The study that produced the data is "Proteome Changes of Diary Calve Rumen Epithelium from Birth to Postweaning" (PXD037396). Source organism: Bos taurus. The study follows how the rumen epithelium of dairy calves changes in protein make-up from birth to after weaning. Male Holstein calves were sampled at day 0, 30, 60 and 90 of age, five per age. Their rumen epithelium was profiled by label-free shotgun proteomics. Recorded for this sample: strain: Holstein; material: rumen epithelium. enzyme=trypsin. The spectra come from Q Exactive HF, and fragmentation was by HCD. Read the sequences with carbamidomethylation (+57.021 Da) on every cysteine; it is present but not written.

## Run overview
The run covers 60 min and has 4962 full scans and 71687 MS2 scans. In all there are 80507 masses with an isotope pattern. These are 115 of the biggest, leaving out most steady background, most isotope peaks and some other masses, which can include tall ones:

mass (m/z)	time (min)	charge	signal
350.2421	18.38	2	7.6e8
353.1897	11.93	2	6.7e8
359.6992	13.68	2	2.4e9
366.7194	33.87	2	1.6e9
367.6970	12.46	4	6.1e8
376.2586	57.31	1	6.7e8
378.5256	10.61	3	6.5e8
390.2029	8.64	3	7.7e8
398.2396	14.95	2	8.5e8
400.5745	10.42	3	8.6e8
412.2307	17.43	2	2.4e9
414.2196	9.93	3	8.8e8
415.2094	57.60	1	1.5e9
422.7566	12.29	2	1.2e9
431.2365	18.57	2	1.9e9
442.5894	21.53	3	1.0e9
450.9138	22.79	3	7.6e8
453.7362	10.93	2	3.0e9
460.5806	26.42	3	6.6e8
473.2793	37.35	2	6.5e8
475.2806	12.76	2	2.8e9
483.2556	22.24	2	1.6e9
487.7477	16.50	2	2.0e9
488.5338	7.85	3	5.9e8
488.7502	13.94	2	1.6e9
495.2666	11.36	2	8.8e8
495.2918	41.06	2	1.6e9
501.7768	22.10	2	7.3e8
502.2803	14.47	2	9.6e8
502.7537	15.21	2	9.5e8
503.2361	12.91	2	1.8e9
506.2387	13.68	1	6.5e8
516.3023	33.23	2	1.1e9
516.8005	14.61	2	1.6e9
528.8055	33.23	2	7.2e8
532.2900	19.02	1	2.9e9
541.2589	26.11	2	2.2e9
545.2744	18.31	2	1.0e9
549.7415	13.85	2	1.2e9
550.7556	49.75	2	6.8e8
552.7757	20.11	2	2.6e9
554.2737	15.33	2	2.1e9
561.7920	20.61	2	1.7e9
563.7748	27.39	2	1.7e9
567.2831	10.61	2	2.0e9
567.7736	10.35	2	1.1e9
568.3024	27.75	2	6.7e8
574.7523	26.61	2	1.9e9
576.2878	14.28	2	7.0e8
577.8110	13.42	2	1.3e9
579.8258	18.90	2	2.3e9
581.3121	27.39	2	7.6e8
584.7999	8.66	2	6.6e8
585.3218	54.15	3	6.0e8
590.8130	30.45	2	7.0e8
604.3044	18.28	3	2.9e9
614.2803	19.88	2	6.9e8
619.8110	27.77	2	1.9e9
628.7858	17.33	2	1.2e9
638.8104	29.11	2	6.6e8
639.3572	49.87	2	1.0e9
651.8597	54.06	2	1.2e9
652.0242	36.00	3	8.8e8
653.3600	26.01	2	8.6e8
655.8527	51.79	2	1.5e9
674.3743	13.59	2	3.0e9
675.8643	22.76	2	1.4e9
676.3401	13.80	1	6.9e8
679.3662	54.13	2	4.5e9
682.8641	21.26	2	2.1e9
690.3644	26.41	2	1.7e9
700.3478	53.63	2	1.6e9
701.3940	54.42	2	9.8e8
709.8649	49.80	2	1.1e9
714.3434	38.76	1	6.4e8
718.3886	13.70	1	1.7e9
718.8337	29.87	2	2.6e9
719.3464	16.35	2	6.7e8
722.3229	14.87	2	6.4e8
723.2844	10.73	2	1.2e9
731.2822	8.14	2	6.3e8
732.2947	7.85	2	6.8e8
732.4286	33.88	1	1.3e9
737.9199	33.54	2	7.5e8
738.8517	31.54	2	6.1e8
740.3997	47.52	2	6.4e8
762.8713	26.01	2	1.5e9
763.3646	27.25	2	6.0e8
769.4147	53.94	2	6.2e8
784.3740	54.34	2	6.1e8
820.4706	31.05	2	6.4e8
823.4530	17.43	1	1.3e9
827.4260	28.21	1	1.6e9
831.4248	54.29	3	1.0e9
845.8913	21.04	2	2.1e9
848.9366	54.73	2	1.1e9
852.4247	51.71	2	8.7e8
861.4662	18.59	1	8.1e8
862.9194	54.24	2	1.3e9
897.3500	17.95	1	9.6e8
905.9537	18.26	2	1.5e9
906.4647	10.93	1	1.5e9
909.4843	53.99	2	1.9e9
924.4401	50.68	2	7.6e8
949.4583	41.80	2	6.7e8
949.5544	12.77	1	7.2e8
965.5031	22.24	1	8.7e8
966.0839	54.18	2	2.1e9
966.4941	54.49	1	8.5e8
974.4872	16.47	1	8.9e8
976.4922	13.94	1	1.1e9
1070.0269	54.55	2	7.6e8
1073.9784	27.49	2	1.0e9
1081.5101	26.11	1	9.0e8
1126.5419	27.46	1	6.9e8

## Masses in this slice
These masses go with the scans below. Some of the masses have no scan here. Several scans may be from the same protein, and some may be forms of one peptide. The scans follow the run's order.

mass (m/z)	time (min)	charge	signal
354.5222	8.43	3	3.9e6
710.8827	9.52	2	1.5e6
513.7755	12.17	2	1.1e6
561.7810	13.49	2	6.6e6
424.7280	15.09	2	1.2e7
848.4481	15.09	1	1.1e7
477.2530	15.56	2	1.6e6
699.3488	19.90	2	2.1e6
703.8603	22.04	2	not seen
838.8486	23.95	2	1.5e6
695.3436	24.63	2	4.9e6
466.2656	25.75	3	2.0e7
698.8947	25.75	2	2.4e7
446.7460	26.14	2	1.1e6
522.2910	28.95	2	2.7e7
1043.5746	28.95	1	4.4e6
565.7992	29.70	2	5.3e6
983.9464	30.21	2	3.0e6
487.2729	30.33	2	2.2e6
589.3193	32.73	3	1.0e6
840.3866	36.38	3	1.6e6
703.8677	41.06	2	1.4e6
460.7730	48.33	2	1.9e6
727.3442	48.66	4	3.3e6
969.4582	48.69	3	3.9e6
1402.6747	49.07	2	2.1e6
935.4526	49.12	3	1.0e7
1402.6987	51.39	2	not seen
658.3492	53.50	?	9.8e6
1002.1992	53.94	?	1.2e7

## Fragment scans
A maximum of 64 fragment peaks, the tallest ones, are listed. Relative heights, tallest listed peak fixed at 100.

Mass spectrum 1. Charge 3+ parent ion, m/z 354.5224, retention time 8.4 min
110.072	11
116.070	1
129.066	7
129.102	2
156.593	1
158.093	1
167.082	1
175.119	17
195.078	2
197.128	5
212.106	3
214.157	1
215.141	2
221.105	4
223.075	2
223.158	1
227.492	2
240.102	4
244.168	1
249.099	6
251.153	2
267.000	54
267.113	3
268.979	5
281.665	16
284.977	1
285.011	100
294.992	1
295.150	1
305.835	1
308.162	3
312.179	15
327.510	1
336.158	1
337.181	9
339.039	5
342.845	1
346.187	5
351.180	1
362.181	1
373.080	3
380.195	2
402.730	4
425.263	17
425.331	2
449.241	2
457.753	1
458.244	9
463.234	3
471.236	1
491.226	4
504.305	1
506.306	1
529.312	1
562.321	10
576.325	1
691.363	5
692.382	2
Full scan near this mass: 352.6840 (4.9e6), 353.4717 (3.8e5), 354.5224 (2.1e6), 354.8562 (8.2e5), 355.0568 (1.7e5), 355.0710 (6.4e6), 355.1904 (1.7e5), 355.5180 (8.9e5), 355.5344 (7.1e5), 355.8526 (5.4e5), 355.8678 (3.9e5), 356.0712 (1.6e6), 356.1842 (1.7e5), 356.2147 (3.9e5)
Fragment assignments:
* 175.12 = y1 +R
* 312.18 = y2 +H
* 156.59 = y2++
* 425.26 = y3 +L
* 562.32 = y4 +H
* 281.67 = y4++
* 691.36 = y5 +E
* 346.19 = y5++
* 402.73 = y6++ +I
* 158.09 = y1-NH3
* 295.15 = y2-NH3
* 337.18 = y5-H2O++
* 457.75 = y7-H2O++
* 458.24 = y7-NH3++
* 240.10 = b2-H2O
* 362.18 = int(IEH-H2O)
* 380.20 = int(IEH)
* 110.07 = Imm-H
Match: EQIEHLHR (confident)

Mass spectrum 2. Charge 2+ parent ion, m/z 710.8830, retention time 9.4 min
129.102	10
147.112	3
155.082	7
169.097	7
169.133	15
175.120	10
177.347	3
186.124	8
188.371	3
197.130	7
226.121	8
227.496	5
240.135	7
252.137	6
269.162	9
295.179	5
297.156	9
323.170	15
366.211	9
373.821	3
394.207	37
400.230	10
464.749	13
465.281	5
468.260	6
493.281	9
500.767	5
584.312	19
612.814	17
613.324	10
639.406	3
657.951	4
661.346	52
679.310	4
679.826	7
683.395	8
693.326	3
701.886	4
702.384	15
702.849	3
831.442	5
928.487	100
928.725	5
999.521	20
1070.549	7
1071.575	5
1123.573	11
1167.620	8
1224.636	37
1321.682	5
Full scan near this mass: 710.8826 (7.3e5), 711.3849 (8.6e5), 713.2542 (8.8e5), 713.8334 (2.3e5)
Fragment assignments:
* 175.12 = y1 +R
* 400.23 = y3 +PQ
* 702.38 = y6 +SSK
* 831.44 = y7 +E
* 928.49 = y8 +P
* 464.75 = y8++
* 999.52 = y9 +A
* 1070.55 = y10 +A
* 1167.62 = y11 +P
* 584.31 = y11++
* 1224.64 = y12 +G
* 612.81 = y12++
* 1321.68 = y13 +P
* 661.35 = y13++
* 197.13 = b2 +VP
* 493.28 = b6
* 169.13 = a2
* 465.28 = a6
* 701.89 = parent-H2O++
* 155.08 = int(PG)
* 169.10 = int(PA)
* 226.12 = int(PQ)
* 240.14 = int(PAA)
* 252.14 = int(PGP)
* 297.16 = int(GPAA)
* 323.17 = int(PGPA)
* 394.21 = int(PGPAA)
Match: VPGPAAPESSKPQR (confident)

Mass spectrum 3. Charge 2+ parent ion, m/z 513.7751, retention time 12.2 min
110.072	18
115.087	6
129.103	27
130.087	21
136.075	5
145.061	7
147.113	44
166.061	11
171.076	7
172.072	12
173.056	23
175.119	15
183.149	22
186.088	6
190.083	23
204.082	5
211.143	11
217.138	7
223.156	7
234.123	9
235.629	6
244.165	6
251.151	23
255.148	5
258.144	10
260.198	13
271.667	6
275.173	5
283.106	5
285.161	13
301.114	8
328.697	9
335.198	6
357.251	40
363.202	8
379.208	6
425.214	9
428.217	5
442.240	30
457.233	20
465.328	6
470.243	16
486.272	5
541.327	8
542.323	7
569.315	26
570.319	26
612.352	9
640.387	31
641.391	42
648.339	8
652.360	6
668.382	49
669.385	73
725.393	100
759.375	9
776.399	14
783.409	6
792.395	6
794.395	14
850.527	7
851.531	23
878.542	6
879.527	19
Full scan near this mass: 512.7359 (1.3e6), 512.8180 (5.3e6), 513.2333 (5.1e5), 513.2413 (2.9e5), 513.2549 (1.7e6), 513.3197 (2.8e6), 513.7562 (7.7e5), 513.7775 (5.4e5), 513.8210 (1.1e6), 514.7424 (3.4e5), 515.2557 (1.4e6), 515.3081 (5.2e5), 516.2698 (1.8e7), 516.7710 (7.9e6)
Fragment assignments:
* 147.11 = y1 +K
* 648.34 = y5
* 776.40 = y6 +Q
* 457.23 = y7++ +H
* 251.15 = b2 +LH
* 379.21 = b3 +Q
* 129.10 = y1-H2O
* 130.09 = y1-NH3
* 258.14 = y2-H2O
* 759.38 = y6-NH3
* 223.16 = a2
* 110.07 = Imm-H
Match: LHQLQMEK (confident)

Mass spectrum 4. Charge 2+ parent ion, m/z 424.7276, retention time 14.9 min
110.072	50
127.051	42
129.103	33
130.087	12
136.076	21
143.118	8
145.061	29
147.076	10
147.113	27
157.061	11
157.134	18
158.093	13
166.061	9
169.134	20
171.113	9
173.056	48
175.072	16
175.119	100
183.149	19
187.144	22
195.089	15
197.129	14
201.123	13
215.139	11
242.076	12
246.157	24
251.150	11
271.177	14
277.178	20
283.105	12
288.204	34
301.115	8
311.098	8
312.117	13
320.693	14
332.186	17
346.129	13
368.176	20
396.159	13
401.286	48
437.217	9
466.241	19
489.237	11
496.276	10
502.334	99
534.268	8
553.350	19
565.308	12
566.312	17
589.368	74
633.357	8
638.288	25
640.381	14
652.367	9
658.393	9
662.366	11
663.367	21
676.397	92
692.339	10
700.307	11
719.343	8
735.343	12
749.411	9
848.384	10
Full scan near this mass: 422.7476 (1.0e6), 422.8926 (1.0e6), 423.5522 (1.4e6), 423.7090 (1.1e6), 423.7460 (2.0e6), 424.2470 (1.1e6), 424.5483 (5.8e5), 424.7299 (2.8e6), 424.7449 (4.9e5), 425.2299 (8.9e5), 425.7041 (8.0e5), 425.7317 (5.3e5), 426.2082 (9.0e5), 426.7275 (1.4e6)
Fragment assignments:
* 175.12 = y1 +R
* 288.20 = y2 +L
* 401.29 = y3 +L
* 502.33 = y4 +T
* 589.37 = y5 +S
* 676.40 = y6 +S
* 173.06 = b2 +GD
* 158.09 = y1-NH3
* 271.18 = y2-NH3
* 658.39 = y6-H2O
* 242.08 = b3-H2O
* 145.06 = a2
* 147.08 = int(SS-CO)
* 157.06 = int(SS-H2O)
* 175.07 = int(SS)
* 187.14 = int(TL-CO)
* 197.13 = int(TL-H2O)
* 215.14 = int(TL)
Match: GDSSTLLR (confident)

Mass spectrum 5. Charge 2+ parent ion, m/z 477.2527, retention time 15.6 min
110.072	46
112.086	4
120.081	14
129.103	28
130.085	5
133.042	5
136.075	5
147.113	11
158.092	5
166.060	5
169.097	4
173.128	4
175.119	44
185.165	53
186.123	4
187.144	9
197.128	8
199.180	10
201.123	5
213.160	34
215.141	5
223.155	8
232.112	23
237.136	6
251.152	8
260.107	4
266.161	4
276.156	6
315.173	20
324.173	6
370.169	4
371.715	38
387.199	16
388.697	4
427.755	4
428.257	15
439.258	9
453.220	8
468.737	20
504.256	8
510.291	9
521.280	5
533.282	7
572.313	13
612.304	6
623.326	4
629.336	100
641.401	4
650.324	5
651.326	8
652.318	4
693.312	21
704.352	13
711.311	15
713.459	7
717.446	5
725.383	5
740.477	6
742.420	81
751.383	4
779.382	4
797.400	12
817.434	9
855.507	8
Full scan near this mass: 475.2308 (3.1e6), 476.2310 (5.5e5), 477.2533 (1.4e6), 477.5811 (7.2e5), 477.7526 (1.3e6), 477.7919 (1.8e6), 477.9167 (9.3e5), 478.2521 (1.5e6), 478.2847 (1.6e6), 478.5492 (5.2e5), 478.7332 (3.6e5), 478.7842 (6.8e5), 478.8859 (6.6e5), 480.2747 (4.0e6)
Fragment assignments:
* 175.12 = y1 +R
* 521.28 = y4 +AFQ
* 650.32 = y5 +E
* 797.40 = y6 +F
* 504.26 = b4
* 651.33 = b5 +F
* 779.38 = b6 +Q
* 158.09 = y1-NH3
* 623.33 = a5
* 751.38 = a6
* 468.74 = parent-NH3++
* 112.09 = Imm-R-NH3
* 120.08 = Imm-F
Match: RFEAFQR (probable)

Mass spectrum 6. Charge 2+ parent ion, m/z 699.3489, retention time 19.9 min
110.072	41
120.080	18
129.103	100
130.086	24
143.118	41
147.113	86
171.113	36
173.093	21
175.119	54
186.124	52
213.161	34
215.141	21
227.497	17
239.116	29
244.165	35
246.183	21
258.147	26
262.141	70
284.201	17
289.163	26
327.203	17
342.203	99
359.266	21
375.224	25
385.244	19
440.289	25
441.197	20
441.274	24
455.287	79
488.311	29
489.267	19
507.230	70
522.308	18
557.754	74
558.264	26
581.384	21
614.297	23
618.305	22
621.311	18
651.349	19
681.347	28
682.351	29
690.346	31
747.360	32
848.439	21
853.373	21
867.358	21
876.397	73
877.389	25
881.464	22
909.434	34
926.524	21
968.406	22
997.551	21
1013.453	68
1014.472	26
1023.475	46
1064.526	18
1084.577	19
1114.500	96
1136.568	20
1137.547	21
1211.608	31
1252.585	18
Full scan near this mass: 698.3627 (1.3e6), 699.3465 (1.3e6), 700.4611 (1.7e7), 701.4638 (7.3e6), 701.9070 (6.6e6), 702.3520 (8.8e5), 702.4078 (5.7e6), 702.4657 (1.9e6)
Fragment assignments:
* 147.11 = y1 +K
* 262.14 = y2 +D
* 375.22 = y3 +L
* 489.27 = y4 +N
* 618.31 = y5 +E
* 747.36 = y6 +E
* 876.40 = y7 +E
* 1013.45 = y8 +H
* 507.23 = y8++
* 1114.50 = y9 +T
* 557.75 = y9++
* 614.30 = y10++ +I
* 171.11 = b2 +GL
* 284.20 = b3 +I
* 385.24 = b4 +T
* 522.31 = b5 +H
* 651.35 = b6 +E
* 909.43 = b8 +EE
* 1023.48 = b9 +N
* 1136.57 = b10 +L
* 129.10 = y1-H2O
* 130.09 = y1-NH3
* 143.12 = a2
* 690.35 = parent-H2O++
* 215.14 = int(IT)
* 239.12 = int(TH)
* 110.07 = Imm-H
Match: GLITHEEENLDK (confident)

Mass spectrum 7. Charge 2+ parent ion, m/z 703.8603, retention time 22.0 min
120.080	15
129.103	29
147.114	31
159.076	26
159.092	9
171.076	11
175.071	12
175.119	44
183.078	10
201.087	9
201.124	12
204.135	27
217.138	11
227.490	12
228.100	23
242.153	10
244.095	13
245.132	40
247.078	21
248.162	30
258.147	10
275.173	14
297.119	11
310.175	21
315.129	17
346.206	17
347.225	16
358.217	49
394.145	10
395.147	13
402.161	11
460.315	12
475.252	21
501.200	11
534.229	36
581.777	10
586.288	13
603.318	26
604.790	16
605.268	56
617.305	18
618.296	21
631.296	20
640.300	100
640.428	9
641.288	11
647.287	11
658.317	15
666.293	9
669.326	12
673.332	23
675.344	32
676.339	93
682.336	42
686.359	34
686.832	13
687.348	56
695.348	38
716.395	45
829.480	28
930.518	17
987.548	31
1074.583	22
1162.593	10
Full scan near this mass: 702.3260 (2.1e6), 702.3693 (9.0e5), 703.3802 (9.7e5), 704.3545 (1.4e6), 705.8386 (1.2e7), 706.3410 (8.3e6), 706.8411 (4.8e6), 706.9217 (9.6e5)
Fragment assignments:
* 147.11 = y1 +K
* 204.14 = y2 +G
* 275.17 = y3 +A
* 346.21 = y4 +A
* 475.25 = y5 +E
* 603.32 = y6 +Q
* 716.40 = y7 +I
* 829.48 = y8 +I
* 930.52 = y9 +T
* 987.55 = y10 +G
* 1074.58 = y11 +S
* 159.08 = b2 +AS
* 129.10 = y1-H2O
* 258.15 = y3-NH3
* 586.29 = y6-NH3
* 228.10 = b3-H2O
* 315.13 = b4-H2O
* 402.16 = b5-H2O
* 695.35 = parent-NH3++
Match: ASSSSGTIIQEAAGK (confident)

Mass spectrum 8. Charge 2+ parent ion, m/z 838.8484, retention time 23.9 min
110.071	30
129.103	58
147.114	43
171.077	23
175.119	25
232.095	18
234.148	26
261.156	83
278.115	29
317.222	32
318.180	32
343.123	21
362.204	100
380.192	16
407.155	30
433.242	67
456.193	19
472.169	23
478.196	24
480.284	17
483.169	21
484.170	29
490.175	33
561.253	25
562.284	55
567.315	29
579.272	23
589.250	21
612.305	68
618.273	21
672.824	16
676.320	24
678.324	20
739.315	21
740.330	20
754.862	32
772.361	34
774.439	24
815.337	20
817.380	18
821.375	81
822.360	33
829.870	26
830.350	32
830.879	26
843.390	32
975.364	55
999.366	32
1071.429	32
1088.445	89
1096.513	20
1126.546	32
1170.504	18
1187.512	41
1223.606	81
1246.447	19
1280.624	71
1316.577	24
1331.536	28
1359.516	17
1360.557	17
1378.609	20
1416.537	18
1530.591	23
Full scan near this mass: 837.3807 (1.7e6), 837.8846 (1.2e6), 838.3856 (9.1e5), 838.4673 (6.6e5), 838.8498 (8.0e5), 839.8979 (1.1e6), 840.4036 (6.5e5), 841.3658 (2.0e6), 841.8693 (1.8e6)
Fragment assignments:
* 147.11 = y1 +K
* 261.16 = y2 +N
* 318.18 = y3 +G
* 678.32 = y6 +SCI
* 815.34 = y7 +D(+21.98)
* 975.36 = y8 +C
* 1088.45 = y9 +L
* 1187.51 = y10 +V
* 1316.58 = y11 +E
* 232.10 = b3 +SGS
* 490.18 = b5 +EE
* 589.25 = b6 +V
* 999.37 = b9 +LCD(+21.98)
* 1246.45 = b11 +SC
* 1359.52 = b12 +I
* 1416.54 = b13 +G
* 1530.59 = b14 +N
* 129.10 = y1-H2O
* 1071.43 = y9-NH3
* 1170.50 = y10-NH3
* 343.12 = b4-H2O
* 472.17 = b5-H2O
* 561.25 = a6
Match: SGSEEVLCDSCIGNK + a sodium ion in place of a proton (+21.982 Da) (site open) (probable)

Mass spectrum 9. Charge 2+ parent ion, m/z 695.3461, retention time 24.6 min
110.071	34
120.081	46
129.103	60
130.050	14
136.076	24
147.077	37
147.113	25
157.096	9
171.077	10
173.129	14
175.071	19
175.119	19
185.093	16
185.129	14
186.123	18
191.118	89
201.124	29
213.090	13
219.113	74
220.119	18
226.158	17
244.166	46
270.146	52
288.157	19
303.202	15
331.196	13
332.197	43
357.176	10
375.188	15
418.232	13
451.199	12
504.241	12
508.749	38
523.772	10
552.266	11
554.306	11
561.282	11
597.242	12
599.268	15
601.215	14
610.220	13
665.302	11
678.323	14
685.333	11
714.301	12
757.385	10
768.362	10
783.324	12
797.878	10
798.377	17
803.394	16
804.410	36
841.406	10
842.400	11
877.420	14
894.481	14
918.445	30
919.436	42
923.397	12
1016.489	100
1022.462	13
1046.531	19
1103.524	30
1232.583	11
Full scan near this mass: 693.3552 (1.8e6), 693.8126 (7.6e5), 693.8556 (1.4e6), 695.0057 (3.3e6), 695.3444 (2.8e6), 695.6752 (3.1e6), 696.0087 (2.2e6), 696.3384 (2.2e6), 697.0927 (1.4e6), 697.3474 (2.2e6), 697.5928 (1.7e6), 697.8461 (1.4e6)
Fragment assignments:
* 147.11 = y1 +K
* 303.20 = y3 +GV
* 418.23 = y4 +N(+0.98)
* 804.41 = y8
* 918.45 = y9 +N
* 175.07 = b2 +SS
* 288.16 = b3 +L
* 375.19 = b4 +S
* 129.10 = y1-H2O
* 270.15 = b3-H2O
* 357.18 = b4-H2O
* 147.08 = a2
Match: SSLSPNGSLEN(+0.98)GVK (confident)

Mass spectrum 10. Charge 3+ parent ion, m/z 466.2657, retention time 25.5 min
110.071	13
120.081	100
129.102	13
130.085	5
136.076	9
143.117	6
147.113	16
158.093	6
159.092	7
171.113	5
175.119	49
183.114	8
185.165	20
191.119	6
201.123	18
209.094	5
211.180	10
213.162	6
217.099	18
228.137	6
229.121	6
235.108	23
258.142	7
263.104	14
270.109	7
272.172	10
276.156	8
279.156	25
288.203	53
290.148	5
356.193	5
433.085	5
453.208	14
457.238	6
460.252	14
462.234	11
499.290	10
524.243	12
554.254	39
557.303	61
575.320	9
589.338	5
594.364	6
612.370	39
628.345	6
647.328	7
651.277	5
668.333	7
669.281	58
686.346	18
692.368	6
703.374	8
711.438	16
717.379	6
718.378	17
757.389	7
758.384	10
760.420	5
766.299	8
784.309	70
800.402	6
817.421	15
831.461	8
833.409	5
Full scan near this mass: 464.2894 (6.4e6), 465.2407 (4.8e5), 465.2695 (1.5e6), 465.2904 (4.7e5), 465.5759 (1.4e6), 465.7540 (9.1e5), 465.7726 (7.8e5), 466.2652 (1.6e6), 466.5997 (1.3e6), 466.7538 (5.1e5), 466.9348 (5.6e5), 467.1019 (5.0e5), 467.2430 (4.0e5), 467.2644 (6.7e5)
Fragment assignments:
* 175.12 = y1 +R
* 288.20 = y2 +I
* 460.25 = y4 +GD
* 557.30 = y5 +P
* 279.16 = y5++
* 686.35 = y6 +E
* 499.29 = b5
* 612.37 = b6 +I
* 711.44 = b7 +V
* 158.09 = y1-NH3
* 668.33 = y6-H2O
* 594.36 = b6-H2O
* 270.11 = int(PGD)
Match: KPSVSIVEPGDIR (confident)

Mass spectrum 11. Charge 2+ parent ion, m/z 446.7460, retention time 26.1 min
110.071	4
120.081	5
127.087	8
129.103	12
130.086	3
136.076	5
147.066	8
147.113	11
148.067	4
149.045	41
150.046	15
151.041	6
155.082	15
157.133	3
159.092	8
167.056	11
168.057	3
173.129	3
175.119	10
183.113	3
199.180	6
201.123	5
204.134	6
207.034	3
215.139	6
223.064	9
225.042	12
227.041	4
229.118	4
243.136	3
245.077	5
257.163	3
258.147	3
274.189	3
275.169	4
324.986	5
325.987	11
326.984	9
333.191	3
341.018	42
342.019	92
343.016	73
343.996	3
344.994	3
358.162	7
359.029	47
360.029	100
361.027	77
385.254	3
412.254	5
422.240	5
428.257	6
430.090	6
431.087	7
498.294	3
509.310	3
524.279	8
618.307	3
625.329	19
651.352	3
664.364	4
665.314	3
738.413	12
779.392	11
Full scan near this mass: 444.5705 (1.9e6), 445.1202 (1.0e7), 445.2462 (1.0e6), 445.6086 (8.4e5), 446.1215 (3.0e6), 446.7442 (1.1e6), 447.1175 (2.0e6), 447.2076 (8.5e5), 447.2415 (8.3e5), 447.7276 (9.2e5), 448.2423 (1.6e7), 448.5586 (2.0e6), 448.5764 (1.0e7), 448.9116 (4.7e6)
Fragment assignments:
* 147.11 = y1 +K
* 275.17 = y2 +Q
* 422.24 = y3 +F
* 664.36 = y5 +EL
* 779.39 = y6 +D
* 229.12 = b2 +ID
* 358.16 = b3 +E
* 618.31 = b5 +LF
* 129.10 = y1-H2O
* 130.09 = y1-NH3
* 257.16 = y2-H2O
* 258.15 = y2-NH3
* 201.12 = a2
* 120.08 = Imm-F
Match: IDELFQK (probable)

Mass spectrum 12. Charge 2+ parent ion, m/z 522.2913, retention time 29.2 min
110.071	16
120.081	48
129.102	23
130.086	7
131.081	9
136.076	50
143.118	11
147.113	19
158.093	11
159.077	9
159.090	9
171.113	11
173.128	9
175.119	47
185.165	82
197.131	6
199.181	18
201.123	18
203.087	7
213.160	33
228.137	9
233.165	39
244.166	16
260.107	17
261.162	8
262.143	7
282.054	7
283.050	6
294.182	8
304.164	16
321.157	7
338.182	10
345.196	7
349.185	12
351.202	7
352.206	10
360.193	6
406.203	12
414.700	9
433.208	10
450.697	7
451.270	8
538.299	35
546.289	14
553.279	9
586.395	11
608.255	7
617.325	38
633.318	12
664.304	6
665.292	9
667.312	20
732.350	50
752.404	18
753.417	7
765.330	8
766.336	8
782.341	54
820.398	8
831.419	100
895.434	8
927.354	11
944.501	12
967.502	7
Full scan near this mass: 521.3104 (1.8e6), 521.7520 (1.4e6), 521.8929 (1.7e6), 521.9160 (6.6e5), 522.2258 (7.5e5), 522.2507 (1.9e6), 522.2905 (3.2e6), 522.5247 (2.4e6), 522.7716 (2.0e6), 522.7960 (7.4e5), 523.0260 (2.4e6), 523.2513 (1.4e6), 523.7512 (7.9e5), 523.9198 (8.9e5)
Fragment assignments:
* 175.12 = y1 +R
* 304.16 = y2 +E
* 433.21 = y3 +E
* 546.29 = y4 +L
* 617.33 = y5 +A
* 732.35 = y6 +D
* 831.42 = y7 +V
* 944.50 = y8 +I
* 213.16 = b2 +VI
* 158.09 = y1-NH3
* 185.17 = a2
Match: VIVDALEER (confident)

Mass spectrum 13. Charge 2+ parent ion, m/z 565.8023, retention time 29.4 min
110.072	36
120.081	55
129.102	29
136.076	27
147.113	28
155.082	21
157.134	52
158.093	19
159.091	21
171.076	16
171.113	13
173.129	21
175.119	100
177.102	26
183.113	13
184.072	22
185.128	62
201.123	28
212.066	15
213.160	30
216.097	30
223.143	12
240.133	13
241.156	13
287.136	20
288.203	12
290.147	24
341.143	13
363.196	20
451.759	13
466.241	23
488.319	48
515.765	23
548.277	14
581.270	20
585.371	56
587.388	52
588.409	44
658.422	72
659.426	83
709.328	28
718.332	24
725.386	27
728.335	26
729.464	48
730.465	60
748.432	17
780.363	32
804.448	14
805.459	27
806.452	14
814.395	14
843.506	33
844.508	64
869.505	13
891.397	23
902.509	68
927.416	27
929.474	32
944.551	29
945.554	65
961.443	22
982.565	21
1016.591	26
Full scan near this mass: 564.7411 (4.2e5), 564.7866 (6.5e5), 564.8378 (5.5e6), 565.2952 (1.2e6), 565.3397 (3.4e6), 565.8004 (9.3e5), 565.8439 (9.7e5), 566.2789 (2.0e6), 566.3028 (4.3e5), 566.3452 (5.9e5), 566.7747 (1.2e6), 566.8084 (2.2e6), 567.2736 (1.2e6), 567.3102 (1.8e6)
Fragment assignments:
* 175.12 = y1 +R
* 288.20 = y2 +I
* 488.32 = y4 +SL
* 585.37 = y5 +P
* 748.43 = y6 +Y
* 805.46 = y7 +G
* 902.51 = y8 +P
* 451.76 = y8++
* 158.09 = y1-NH3
* 212.07 = b2-NH3
* 136.08 = Imm-Y
Match: NNPGYPSLIR (confident)
Likely co-fragmented peptide: LATNAAVTVLR (2+, m/z 564.84): b2 185.13, y5 587.39, y6 658.42, y7 729.46, y8 843.51, y9 944.55

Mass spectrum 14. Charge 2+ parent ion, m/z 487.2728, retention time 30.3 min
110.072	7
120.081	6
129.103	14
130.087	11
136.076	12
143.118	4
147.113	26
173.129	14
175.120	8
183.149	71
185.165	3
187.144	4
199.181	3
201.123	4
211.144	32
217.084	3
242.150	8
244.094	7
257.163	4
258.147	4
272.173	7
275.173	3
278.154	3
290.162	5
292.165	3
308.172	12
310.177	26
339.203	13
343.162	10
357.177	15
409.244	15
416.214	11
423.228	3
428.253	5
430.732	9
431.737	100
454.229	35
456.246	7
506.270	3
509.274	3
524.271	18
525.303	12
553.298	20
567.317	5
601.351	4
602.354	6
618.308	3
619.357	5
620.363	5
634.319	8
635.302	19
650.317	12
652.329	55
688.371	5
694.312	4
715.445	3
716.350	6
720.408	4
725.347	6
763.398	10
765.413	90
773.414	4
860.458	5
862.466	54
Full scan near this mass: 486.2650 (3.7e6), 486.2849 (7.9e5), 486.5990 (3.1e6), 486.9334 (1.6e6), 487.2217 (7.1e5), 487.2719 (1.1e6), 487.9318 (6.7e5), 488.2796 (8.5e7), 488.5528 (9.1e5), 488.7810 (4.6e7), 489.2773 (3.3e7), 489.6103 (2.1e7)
Fragment assignments:
* 147.11 = y1 +K
* 278.15 = y2 +M
* 650.32 = y6
* 763.40 = y7 +L
* 860.46 = y8 +P
* 430.73 = y8++
* 211.14 = b2 +LP
* 129.10 = y1-H2O
* 130.09 = y1-NH3
* 183.15 = a2
Match: LPLSDVAMK (confident)

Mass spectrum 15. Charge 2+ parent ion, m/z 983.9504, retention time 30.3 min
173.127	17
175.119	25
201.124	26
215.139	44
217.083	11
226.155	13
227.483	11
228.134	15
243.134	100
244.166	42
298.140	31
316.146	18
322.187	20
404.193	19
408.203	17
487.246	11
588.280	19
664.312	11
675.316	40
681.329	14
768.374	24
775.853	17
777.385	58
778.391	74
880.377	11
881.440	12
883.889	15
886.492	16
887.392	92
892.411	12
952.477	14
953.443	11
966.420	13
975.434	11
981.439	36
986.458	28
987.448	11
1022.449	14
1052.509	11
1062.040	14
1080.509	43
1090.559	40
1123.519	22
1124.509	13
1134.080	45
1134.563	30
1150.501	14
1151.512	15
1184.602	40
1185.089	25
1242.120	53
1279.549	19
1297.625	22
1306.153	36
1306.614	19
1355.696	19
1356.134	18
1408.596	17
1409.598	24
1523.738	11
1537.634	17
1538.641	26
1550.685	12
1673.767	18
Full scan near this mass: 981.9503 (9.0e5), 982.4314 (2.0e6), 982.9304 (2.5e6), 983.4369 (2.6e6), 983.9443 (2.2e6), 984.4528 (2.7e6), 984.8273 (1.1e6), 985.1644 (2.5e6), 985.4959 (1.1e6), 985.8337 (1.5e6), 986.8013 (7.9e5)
Fragment assignments:
* 244.17 = y2 +PK
* 404.19 = y3 +C
* 588.28 = y5 +PS
* 675.32 = y6 +S
* 887.39 = y8 +PD
* 986.46 = y9 +V
* 1123.52 = y10 +H
* 775.85 = y14++
* 883.89 = y16++ +SE
* 201.12 = b2 +SI
* 981.44 = b9
* 1080.51 = b10 +V
* 226.16 = y2-H2O
* 173.13 = a2
* 953.44 = a9
* 1052.51 = a10
* 975.43 = parent-NH3++
Match: SISEGPSWHVPDSPSCPK (confident)

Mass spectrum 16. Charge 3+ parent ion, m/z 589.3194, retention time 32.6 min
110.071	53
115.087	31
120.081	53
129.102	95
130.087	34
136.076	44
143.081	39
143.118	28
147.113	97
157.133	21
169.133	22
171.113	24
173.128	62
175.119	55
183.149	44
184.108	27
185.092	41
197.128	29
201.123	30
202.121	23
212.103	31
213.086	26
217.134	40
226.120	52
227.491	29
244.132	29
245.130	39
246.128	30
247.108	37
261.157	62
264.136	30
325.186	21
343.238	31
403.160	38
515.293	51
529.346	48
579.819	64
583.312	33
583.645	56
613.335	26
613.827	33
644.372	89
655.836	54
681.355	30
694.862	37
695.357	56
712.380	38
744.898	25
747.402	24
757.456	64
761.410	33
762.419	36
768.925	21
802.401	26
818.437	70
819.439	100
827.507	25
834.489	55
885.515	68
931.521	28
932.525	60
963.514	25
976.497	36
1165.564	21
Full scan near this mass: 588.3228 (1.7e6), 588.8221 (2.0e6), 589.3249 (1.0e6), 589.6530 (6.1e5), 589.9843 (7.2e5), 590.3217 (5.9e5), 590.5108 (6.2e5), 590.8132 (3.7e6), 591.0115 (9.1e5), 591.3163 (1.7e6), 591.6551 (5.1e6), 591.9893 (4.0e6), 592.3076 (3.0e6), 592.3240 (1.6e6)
Fragment assignments:
* 147.11 = y1 +K
* 261.16 = y2 +N
* 655.84 = y10++
* 712.38 = y11++ +L
* 768.93 = y12++ +L
* 819.44 = y13++ +T
* 129.10 = y1-H2O
* 130.09 = y1-NH3
* 244.13 = y2-NH3
* 212.10 = b2-H2O
* 213.09 = b2-NH3
* 325.19 = b3-H2O
* 613.34 = b10-H2O++
* 613.83 = b10-NH3++
* 694.86 = b11-H2O++
* 695.36 = b11-NH3++
* 744.90 = b12-NH3++
* 202.12 = a2
* 583.31 = parent-H2O+++
* 583.65 = parent-NH3+++
* 110.07 = Imm-H
* 120.08 = Imm-F
* 136.08 = Imm-Y
Match: QTLLSHYRPFYVNK (probable)

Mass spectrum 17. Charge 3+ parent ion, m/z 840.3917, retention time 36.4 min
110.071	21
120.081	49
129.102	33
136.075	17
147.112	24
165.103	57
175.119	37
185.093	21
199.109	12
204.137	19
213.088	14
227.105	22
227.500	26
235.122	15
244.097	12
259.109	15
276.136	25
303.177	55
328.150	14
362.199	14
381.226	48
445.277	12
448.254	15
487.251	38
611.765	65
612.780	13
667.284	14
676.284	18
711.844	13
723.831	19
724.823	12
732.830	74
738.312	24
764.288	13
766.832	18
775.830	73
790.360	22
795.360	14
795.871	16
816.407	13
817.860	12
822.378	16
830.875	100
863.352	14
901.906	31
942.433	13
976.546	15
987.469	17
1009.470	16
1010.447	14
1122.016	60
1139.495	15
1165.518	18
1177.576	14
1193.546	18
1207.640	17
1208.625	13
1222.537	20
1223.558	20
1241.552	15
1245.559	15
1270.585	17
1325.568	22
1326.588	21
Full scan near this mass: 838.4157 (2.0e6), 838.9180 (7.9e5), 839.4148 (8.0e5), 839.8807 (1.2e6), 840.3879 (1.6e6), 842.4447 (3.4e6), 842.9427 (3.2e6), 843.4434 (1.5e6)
Fragment assignments:
* 175.12 = y1 +R
* 303.18 = y2 +Q
* 1010.45 = y8
* 1139.50 = y9 +E
* 1325.57 = y10 +W
* 795.87 = y12++ +HK
* 901.91 = y14++ +PD
* 1122.02 = y18++
* 276.14 = b2 +FQ
* 259.11 = b2-NH3
* 328.15 = int(PET)
* 110.07 = Imm-H
* 120.08 = Imm-F
Match: FQPETLPDHKWEMCTSIDQR with an M+1 precursor (probable)

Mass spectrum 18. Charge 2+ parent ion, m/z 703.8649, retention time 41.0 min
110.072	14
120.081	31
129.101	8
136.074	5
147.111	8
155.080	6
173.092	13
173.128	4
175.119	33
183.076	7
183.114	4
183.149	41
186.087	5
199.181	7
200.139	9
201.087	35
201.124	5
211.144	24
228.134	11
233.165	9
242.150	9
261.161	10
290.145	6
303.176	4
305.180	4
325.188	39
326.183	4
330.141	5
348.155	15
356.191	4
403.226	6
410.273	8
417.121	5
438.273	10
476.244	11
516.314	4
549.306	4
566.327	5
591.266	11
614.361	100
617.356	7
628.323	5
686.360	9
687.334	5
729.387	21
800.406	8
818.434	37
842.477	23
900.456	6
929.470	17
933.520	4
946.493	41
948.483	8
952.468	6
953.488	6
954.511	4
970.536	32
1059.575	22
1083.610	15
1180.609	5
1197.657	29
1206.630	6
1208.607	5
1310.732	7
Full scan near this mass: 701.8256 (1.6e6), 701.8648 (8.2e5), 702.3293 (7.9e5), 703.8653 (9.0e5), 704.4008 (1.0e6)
Fragment assignments:
* 175.12 = y1 +R
* 290.15 = y2 +D
* 403.23 = y3 +L
* 516.31 = y4 +L
* 617.36 = y5 +T
* 818.43 = y7 +NS
* 946.49 = y8 +Q
* 1059.58 = y9 +L
* 1206.63 = y10 +F
* 201.09 = b2 +EA
* 348.16 = b3 +F
* 929.47 = y8-NH3
* 183.08 = b2-H2O
* 330.14 = b3-H2O
* 173.09 = a2
* 356.19 = int(LQN)
* 120.08 = Imm-F
Match: EAFLQNSTLLDR (confident)

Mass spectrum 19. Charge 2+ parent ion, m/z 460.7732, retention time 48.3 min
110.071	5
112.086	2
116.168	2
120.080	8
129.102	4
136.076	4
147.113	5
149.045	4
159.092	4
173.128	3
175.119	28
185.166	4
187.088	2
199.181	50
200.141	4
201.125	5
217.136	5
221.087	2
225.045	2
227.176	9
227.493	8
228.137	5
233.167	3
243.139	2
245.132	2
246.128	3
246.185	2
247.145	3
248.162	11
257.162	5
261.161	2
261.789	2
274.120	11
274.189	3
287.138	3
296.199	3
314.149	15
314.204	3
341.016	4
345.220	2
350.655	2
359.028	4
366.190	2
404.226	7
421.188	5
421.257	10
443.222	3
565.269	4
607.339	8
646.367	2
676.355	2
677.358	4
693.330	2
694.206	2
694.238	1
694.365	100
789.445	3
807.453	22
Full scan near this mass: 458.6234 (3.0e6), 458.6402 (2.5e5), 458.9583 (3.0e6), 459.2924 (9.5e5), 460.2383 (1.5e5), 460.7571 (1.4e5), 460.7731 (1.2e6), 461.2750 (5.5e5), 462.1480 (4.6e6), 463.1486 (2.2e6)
Fragment assignments:
* 175.12 = y1 +R
* 274.19 = y2 +V
* 421.26 = y3 +F
* 607.34 = y4 +W
* 694.37 = y5 +S
* 807.45 = y6 +I
* 404.23 = y6++
* 227.18 = b2 +II
* 314.20 = b3 +S
* 257.16 = y2-NH3
* 676.36 = y5-H2O
* 789.45 = y6-H2O
* 296.20 = b3-H2O
* 199.18 = a2
* 173.13 = int(IS-CO)
* 201.13 = int(IS)
* 247.15 = int(FV)
* 274.12 = int(SW)
* 421.19 = int(SWF)
* 112.09 = Imm-R-NH3
* 120.08 = Imm-F
* 159.09 = Imm-W
Match: IISWFVR (confident)

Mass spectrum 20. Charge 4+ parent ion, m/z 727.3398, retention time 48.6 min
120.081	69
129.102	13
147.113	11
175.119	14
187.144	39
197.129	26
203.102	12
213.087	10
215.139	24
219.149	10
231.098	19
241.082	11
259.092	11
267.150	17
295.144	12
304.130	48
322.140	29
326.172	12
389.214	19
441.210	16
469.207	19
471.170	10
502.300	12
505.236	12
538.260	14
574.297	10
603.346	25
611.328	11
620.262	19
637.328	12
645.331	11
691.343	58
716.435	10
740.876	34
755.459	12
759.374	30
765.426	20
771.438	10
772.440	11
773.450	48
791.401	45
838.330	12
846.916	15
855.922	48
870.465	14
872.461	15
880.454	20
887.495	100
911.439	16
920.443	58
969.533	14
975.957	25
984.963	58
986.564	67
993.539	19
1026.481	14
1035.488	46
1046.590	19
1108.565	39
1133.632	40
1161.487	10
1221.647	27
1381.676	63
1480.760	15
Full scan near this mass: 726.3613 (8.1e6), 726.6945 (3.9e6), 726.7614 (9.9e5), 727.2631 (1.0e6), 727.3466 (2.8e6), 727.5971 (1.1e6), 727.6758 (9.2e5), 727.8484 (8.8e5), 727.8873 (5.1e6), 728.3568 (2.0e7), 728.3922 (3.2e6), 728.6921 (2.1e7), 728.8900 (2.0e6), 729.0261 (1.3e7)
Fragment assignments:
* 175.12 = y1 +R
* 505.24 = y5
* 620.26 = y6 +D
* 838.33 = y8 +SM
* 755.46 = b6
* 120.08 = Imm-F
Match: RPIIQFVESVDDKGSSYFSMDSGEGR (possible) or SLPEDDTSMAILSMLQDM(+15.99)NFINNYK (unlikely)
The evidence is split between these peptides.
Likely co-fragmented peptide: SSFFVNGLTLGGQK (2+, m/z 727.89): y1 147.11, b3 322.14, y4 389.21, b4 469.21, y5 502.30, y6 603.35, y8 773.45, y9 887.50, y10 986.56, y11 1133.63

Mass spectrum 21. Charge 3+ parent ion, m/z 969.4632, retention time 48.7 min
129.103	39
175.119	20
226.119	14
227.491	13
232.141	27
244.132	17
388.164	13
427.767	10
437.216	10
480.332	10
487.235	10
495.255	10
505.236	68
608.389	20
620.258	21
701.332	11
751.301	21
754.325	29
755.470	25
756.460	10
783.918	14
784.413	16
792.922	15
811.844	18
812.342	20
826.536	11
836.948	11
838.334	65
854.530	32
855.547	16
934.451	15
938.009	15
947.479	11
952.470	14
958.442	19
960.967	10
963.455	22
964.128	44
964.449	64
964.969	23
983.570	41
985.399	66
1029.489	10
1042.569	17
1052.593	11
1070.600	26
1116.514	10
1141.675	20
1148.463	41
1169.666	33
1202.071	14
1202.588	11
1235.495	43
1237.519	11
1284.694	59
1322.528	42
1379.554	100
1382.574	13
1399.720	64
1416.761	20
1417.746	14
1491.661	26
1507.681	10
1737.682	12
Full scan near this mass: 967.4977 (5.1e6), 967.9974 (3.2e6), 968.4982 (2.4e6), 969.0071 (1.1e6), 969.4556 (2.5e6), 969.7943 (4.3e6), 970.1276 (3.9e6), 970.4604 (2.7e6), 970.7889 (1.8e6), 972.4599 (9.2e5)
Fragment assignments:
* 175.12 = y1 +R
* 232.14 = y2 +G
* 505.24 = y5 +SGE
* 620.26 = y6 +D
* 751.30 = y7 +M
* 838.33 = y8 +S
* 985.40 = y9 +F
* 1148.46 = y10 +Y
* 1235.50 = y11 +S
* 1322.53 = y12 +S
* 1379.55 = y13 +G
* 754.33 = y14++ +K
* 811.84 = y15++ +D
* 1737.68 = y16 +D
* 480.33 = b4
* 608.39 = b5 +Q
* 854.53 = b7 +FV
* 427.77 = b7++
* 983.57 = b8 +E
* 1070.60 = b9 +S
* 1169.67 = b10 +V
* 1284.69 = b11 +D
* 1399.72 = b12 +D
* 792.92 = b14++ +KG
* 487.24 = y5-H2O
* 1052.59 = b9-H2O
* 783.92 = b14-H2O++
* 784.41 = b14-NH3++
* 952.47 = b17-H2O++
* 1141.68 = a10
* 963.46 = parent-H2O+++
* 812.34 = y15++ isotope
Match: RPIIQFVESVDDKGSSYFSMDSGEGR (confident)

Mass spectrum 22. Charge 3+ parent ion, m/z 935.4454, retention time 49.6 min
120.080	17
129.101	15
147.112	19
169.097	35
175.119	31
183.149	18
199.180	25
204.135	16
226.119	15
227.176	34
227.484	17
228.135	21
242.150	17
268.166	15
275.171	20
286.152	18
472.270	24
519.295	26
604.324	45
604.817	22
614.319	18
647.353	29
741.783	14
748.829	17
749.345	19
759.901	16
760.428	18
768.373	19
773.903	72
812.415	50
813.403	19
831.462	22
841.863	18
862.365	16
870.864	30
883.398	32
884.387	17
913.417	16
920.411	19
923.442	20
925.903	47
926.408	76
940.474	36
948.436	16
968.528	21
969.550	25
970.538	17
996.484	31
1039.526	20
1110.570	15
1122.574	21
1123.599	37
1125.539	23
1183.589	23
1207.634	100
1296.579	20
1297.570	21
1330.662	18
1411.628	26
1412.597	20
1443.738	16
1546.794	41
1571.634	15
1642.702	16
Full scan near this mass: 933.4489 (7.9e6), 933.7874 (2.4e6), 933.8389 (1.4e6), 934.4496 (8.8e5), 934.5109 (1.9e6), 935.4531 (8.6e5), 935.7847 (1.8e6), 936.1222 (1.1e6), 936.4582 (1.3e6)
Fragment assignments:
* 147.11 = y1 +K
* 812.42 = y8
* 940.47 = y9 +Q
* 1039.53 = y10 +V
* 1110.57 = y11 +A
* 1207.63 = y12 +P
* 604.32 = y12++
* 286.15 = b2 +VW
* 129.10 = y1-H2O
* 923.44 = y9-NH3
* 948.44 = b8-H2O
* 268.17 = int(VPA)
* 120.08 = Imm-F
Match: VWEYSSTIQSSDDVPAVQGSSSFSLK (probable)

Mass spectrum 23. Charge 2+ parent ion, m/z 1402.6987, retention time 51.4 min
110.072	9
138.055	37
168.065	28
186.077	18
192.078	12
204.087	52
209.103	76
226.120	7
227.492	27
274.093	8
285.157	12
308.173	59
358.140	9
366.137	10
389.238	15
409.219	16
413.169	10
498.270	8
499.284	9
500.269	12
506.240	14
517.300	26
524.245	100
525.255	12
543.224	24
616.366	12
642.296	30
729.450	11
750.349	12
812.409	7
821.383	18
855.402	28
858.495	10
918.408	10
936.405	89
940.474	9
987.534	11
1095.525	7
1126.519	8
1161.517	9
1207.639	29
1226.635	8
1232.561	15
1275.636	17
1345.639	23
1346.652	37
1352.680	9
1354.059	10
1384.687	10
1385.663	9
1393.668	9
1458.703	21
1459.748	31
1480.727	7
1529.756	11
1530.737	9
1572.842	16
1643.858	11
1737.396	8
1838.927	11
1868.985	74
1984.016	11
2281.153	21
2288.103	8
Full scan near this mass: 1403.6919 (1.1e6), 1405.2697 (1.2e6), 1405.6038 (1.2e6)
Fragment assignments:
* 389.24 = y3 +LEK
* 517.30 = y4 +Q
* 616.37 = y5 +V
* 729.45 = y6 +L
* 858.50 = y7 +E
* 987.53 = y8 +E
* 1275.64 = y10 +CQ
* 1346.65 = y11 +A
* 1459.75 = y12 +L
* 1572.84 = y13 +L
* 1643.86 = y14 +A
* 1868.99 = y16 +PQ
* 1984.02 = y17 +D
* 2281.15 = y20 +PEA
* 209.10 = b2 +AH
* 308.17 = b3 +V
* 409.22 = b4 +T
* 524.25 = b5 +D
* 750.35 = b7 +PE
* 821.38 = b8 +A
* 936.41 = b9 +D
* 1161.52 = b11 +PQ
* 1232.56 = b12 +A
* 1345.64 = b13 +L
* 1458.70 = b14 +L
* 1529.76 = b15 +A
* 2288.10 = b21
* 499.28 = y4-H2O
* 500.27 = y4-NH3
* 506.24 = b5-H2O
* 918.41 = b9-H2O
* 1393.67 = parent-H2O++
* 226.12 = int(PQ)
* 413.17 = int(DPEA)
* 110.07 = Imm-H
Match: AHVTDPEADPQALLACQEELVQLEK (confident)

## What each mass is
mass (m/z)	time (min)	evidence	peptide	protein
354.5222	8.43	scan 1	EQIEHLHR	SYNE2
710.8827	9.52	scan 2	VPGPAAPESSKPQR	SYNE2
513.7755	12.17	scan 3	LHQLQMEK	SYNE2
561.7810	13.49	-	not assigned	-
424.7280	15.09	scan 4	GDSSTLLR	TRIM29
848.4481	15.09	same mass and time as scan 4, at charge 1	GDSSTLLR	TRIM29
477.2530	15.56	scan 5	RFEAFQR	SYNE2
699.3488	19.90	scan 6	GLITHEEENLDK	SYNE2
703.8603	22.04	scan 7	ASSSSGTIIQEAAGK	SYNE2
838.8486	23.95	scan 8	SGSEEVLCDSCIGNK with a sodium ion in place of a proton (+21.982 Da) (unlocalised)	TRIM29
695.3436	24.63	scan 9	SSLSPNGSLEN(+0.98)GVK	TRIM29
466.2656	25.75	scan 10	KPSVSIVEPGDIR	TRIM29
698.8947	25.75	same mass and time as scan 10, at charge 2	KPSVSIVEPGDIR	TRIM29
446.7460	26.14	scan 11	IDELFQK	SYNE2
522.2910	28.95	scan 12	VIVDALEER	TRIM29
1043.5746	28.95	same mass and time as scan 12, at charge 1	VIVDALEER	TRIM29
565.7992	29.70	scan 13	NNPGYPSLIR	TRIM29
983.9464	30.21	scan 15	SISEGPSWHVPDSPSCPK	SYNE2
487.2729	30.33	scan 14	LPLSDVAMK	SYNE2
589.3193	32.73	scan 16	QTLLSHYRPFYVNK	TRIM29
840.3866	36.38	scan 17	FQPETLPDHKWEMCTSIDQR with an M+1 precursor	FUCA1
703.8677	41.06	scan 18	EAFLQNSTLLDR	SYNE2
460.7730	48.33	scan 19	IISWFVR	AGPAT2
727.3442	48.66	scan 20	RPIIQFVESVDDKGSSYFSMDSGEGR (uncertain)	TRIM29, if the peptide is right
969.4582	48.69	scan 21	RPIIQFVESVDDKGSSYFSMDSGEGR	TRIM29
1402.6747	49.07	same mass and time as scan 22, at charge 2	VWEYSSTIQSSDDVPAVQGSSSFSLK	TRIM29
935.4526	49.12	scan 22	VWEYSSTIQSSDDVPAVQGSSSFSLK	TRIM29
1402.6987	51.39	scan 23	AHVTDPEADPQALLACQEELVQLEK	SYNE2
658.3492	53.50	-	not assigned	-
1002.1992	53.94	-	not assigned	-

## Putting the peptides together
- Scans 1, 2, 3, 5, 6, 7, 11, 14, 15, 18 and 23: 11 peptides of Nesprin-2 (SYNE2, F1MF78). These scans cover residues 4162-4176, 5056-5063, 5256-5262, 5449-5460, 5516-5527, 5564-5572, 5895-5902, 6184-6190, 6478-6495, 6718-6742 and 6848-6861 of its 6920 residues.
- Scans 4, 8, 9, 10, 12, 13, 16, 21 and 22: 9 peptides of Tripartite motif-containing protein 29 (TRIM29, A0A3Q1MGC2). These scans cover residues 21-34, 77-102, 137-149, 156-163, 166-180, 345-353, 513-538, 569-578 and 594-607 of its 617 residues. Scan 20 may belong here too.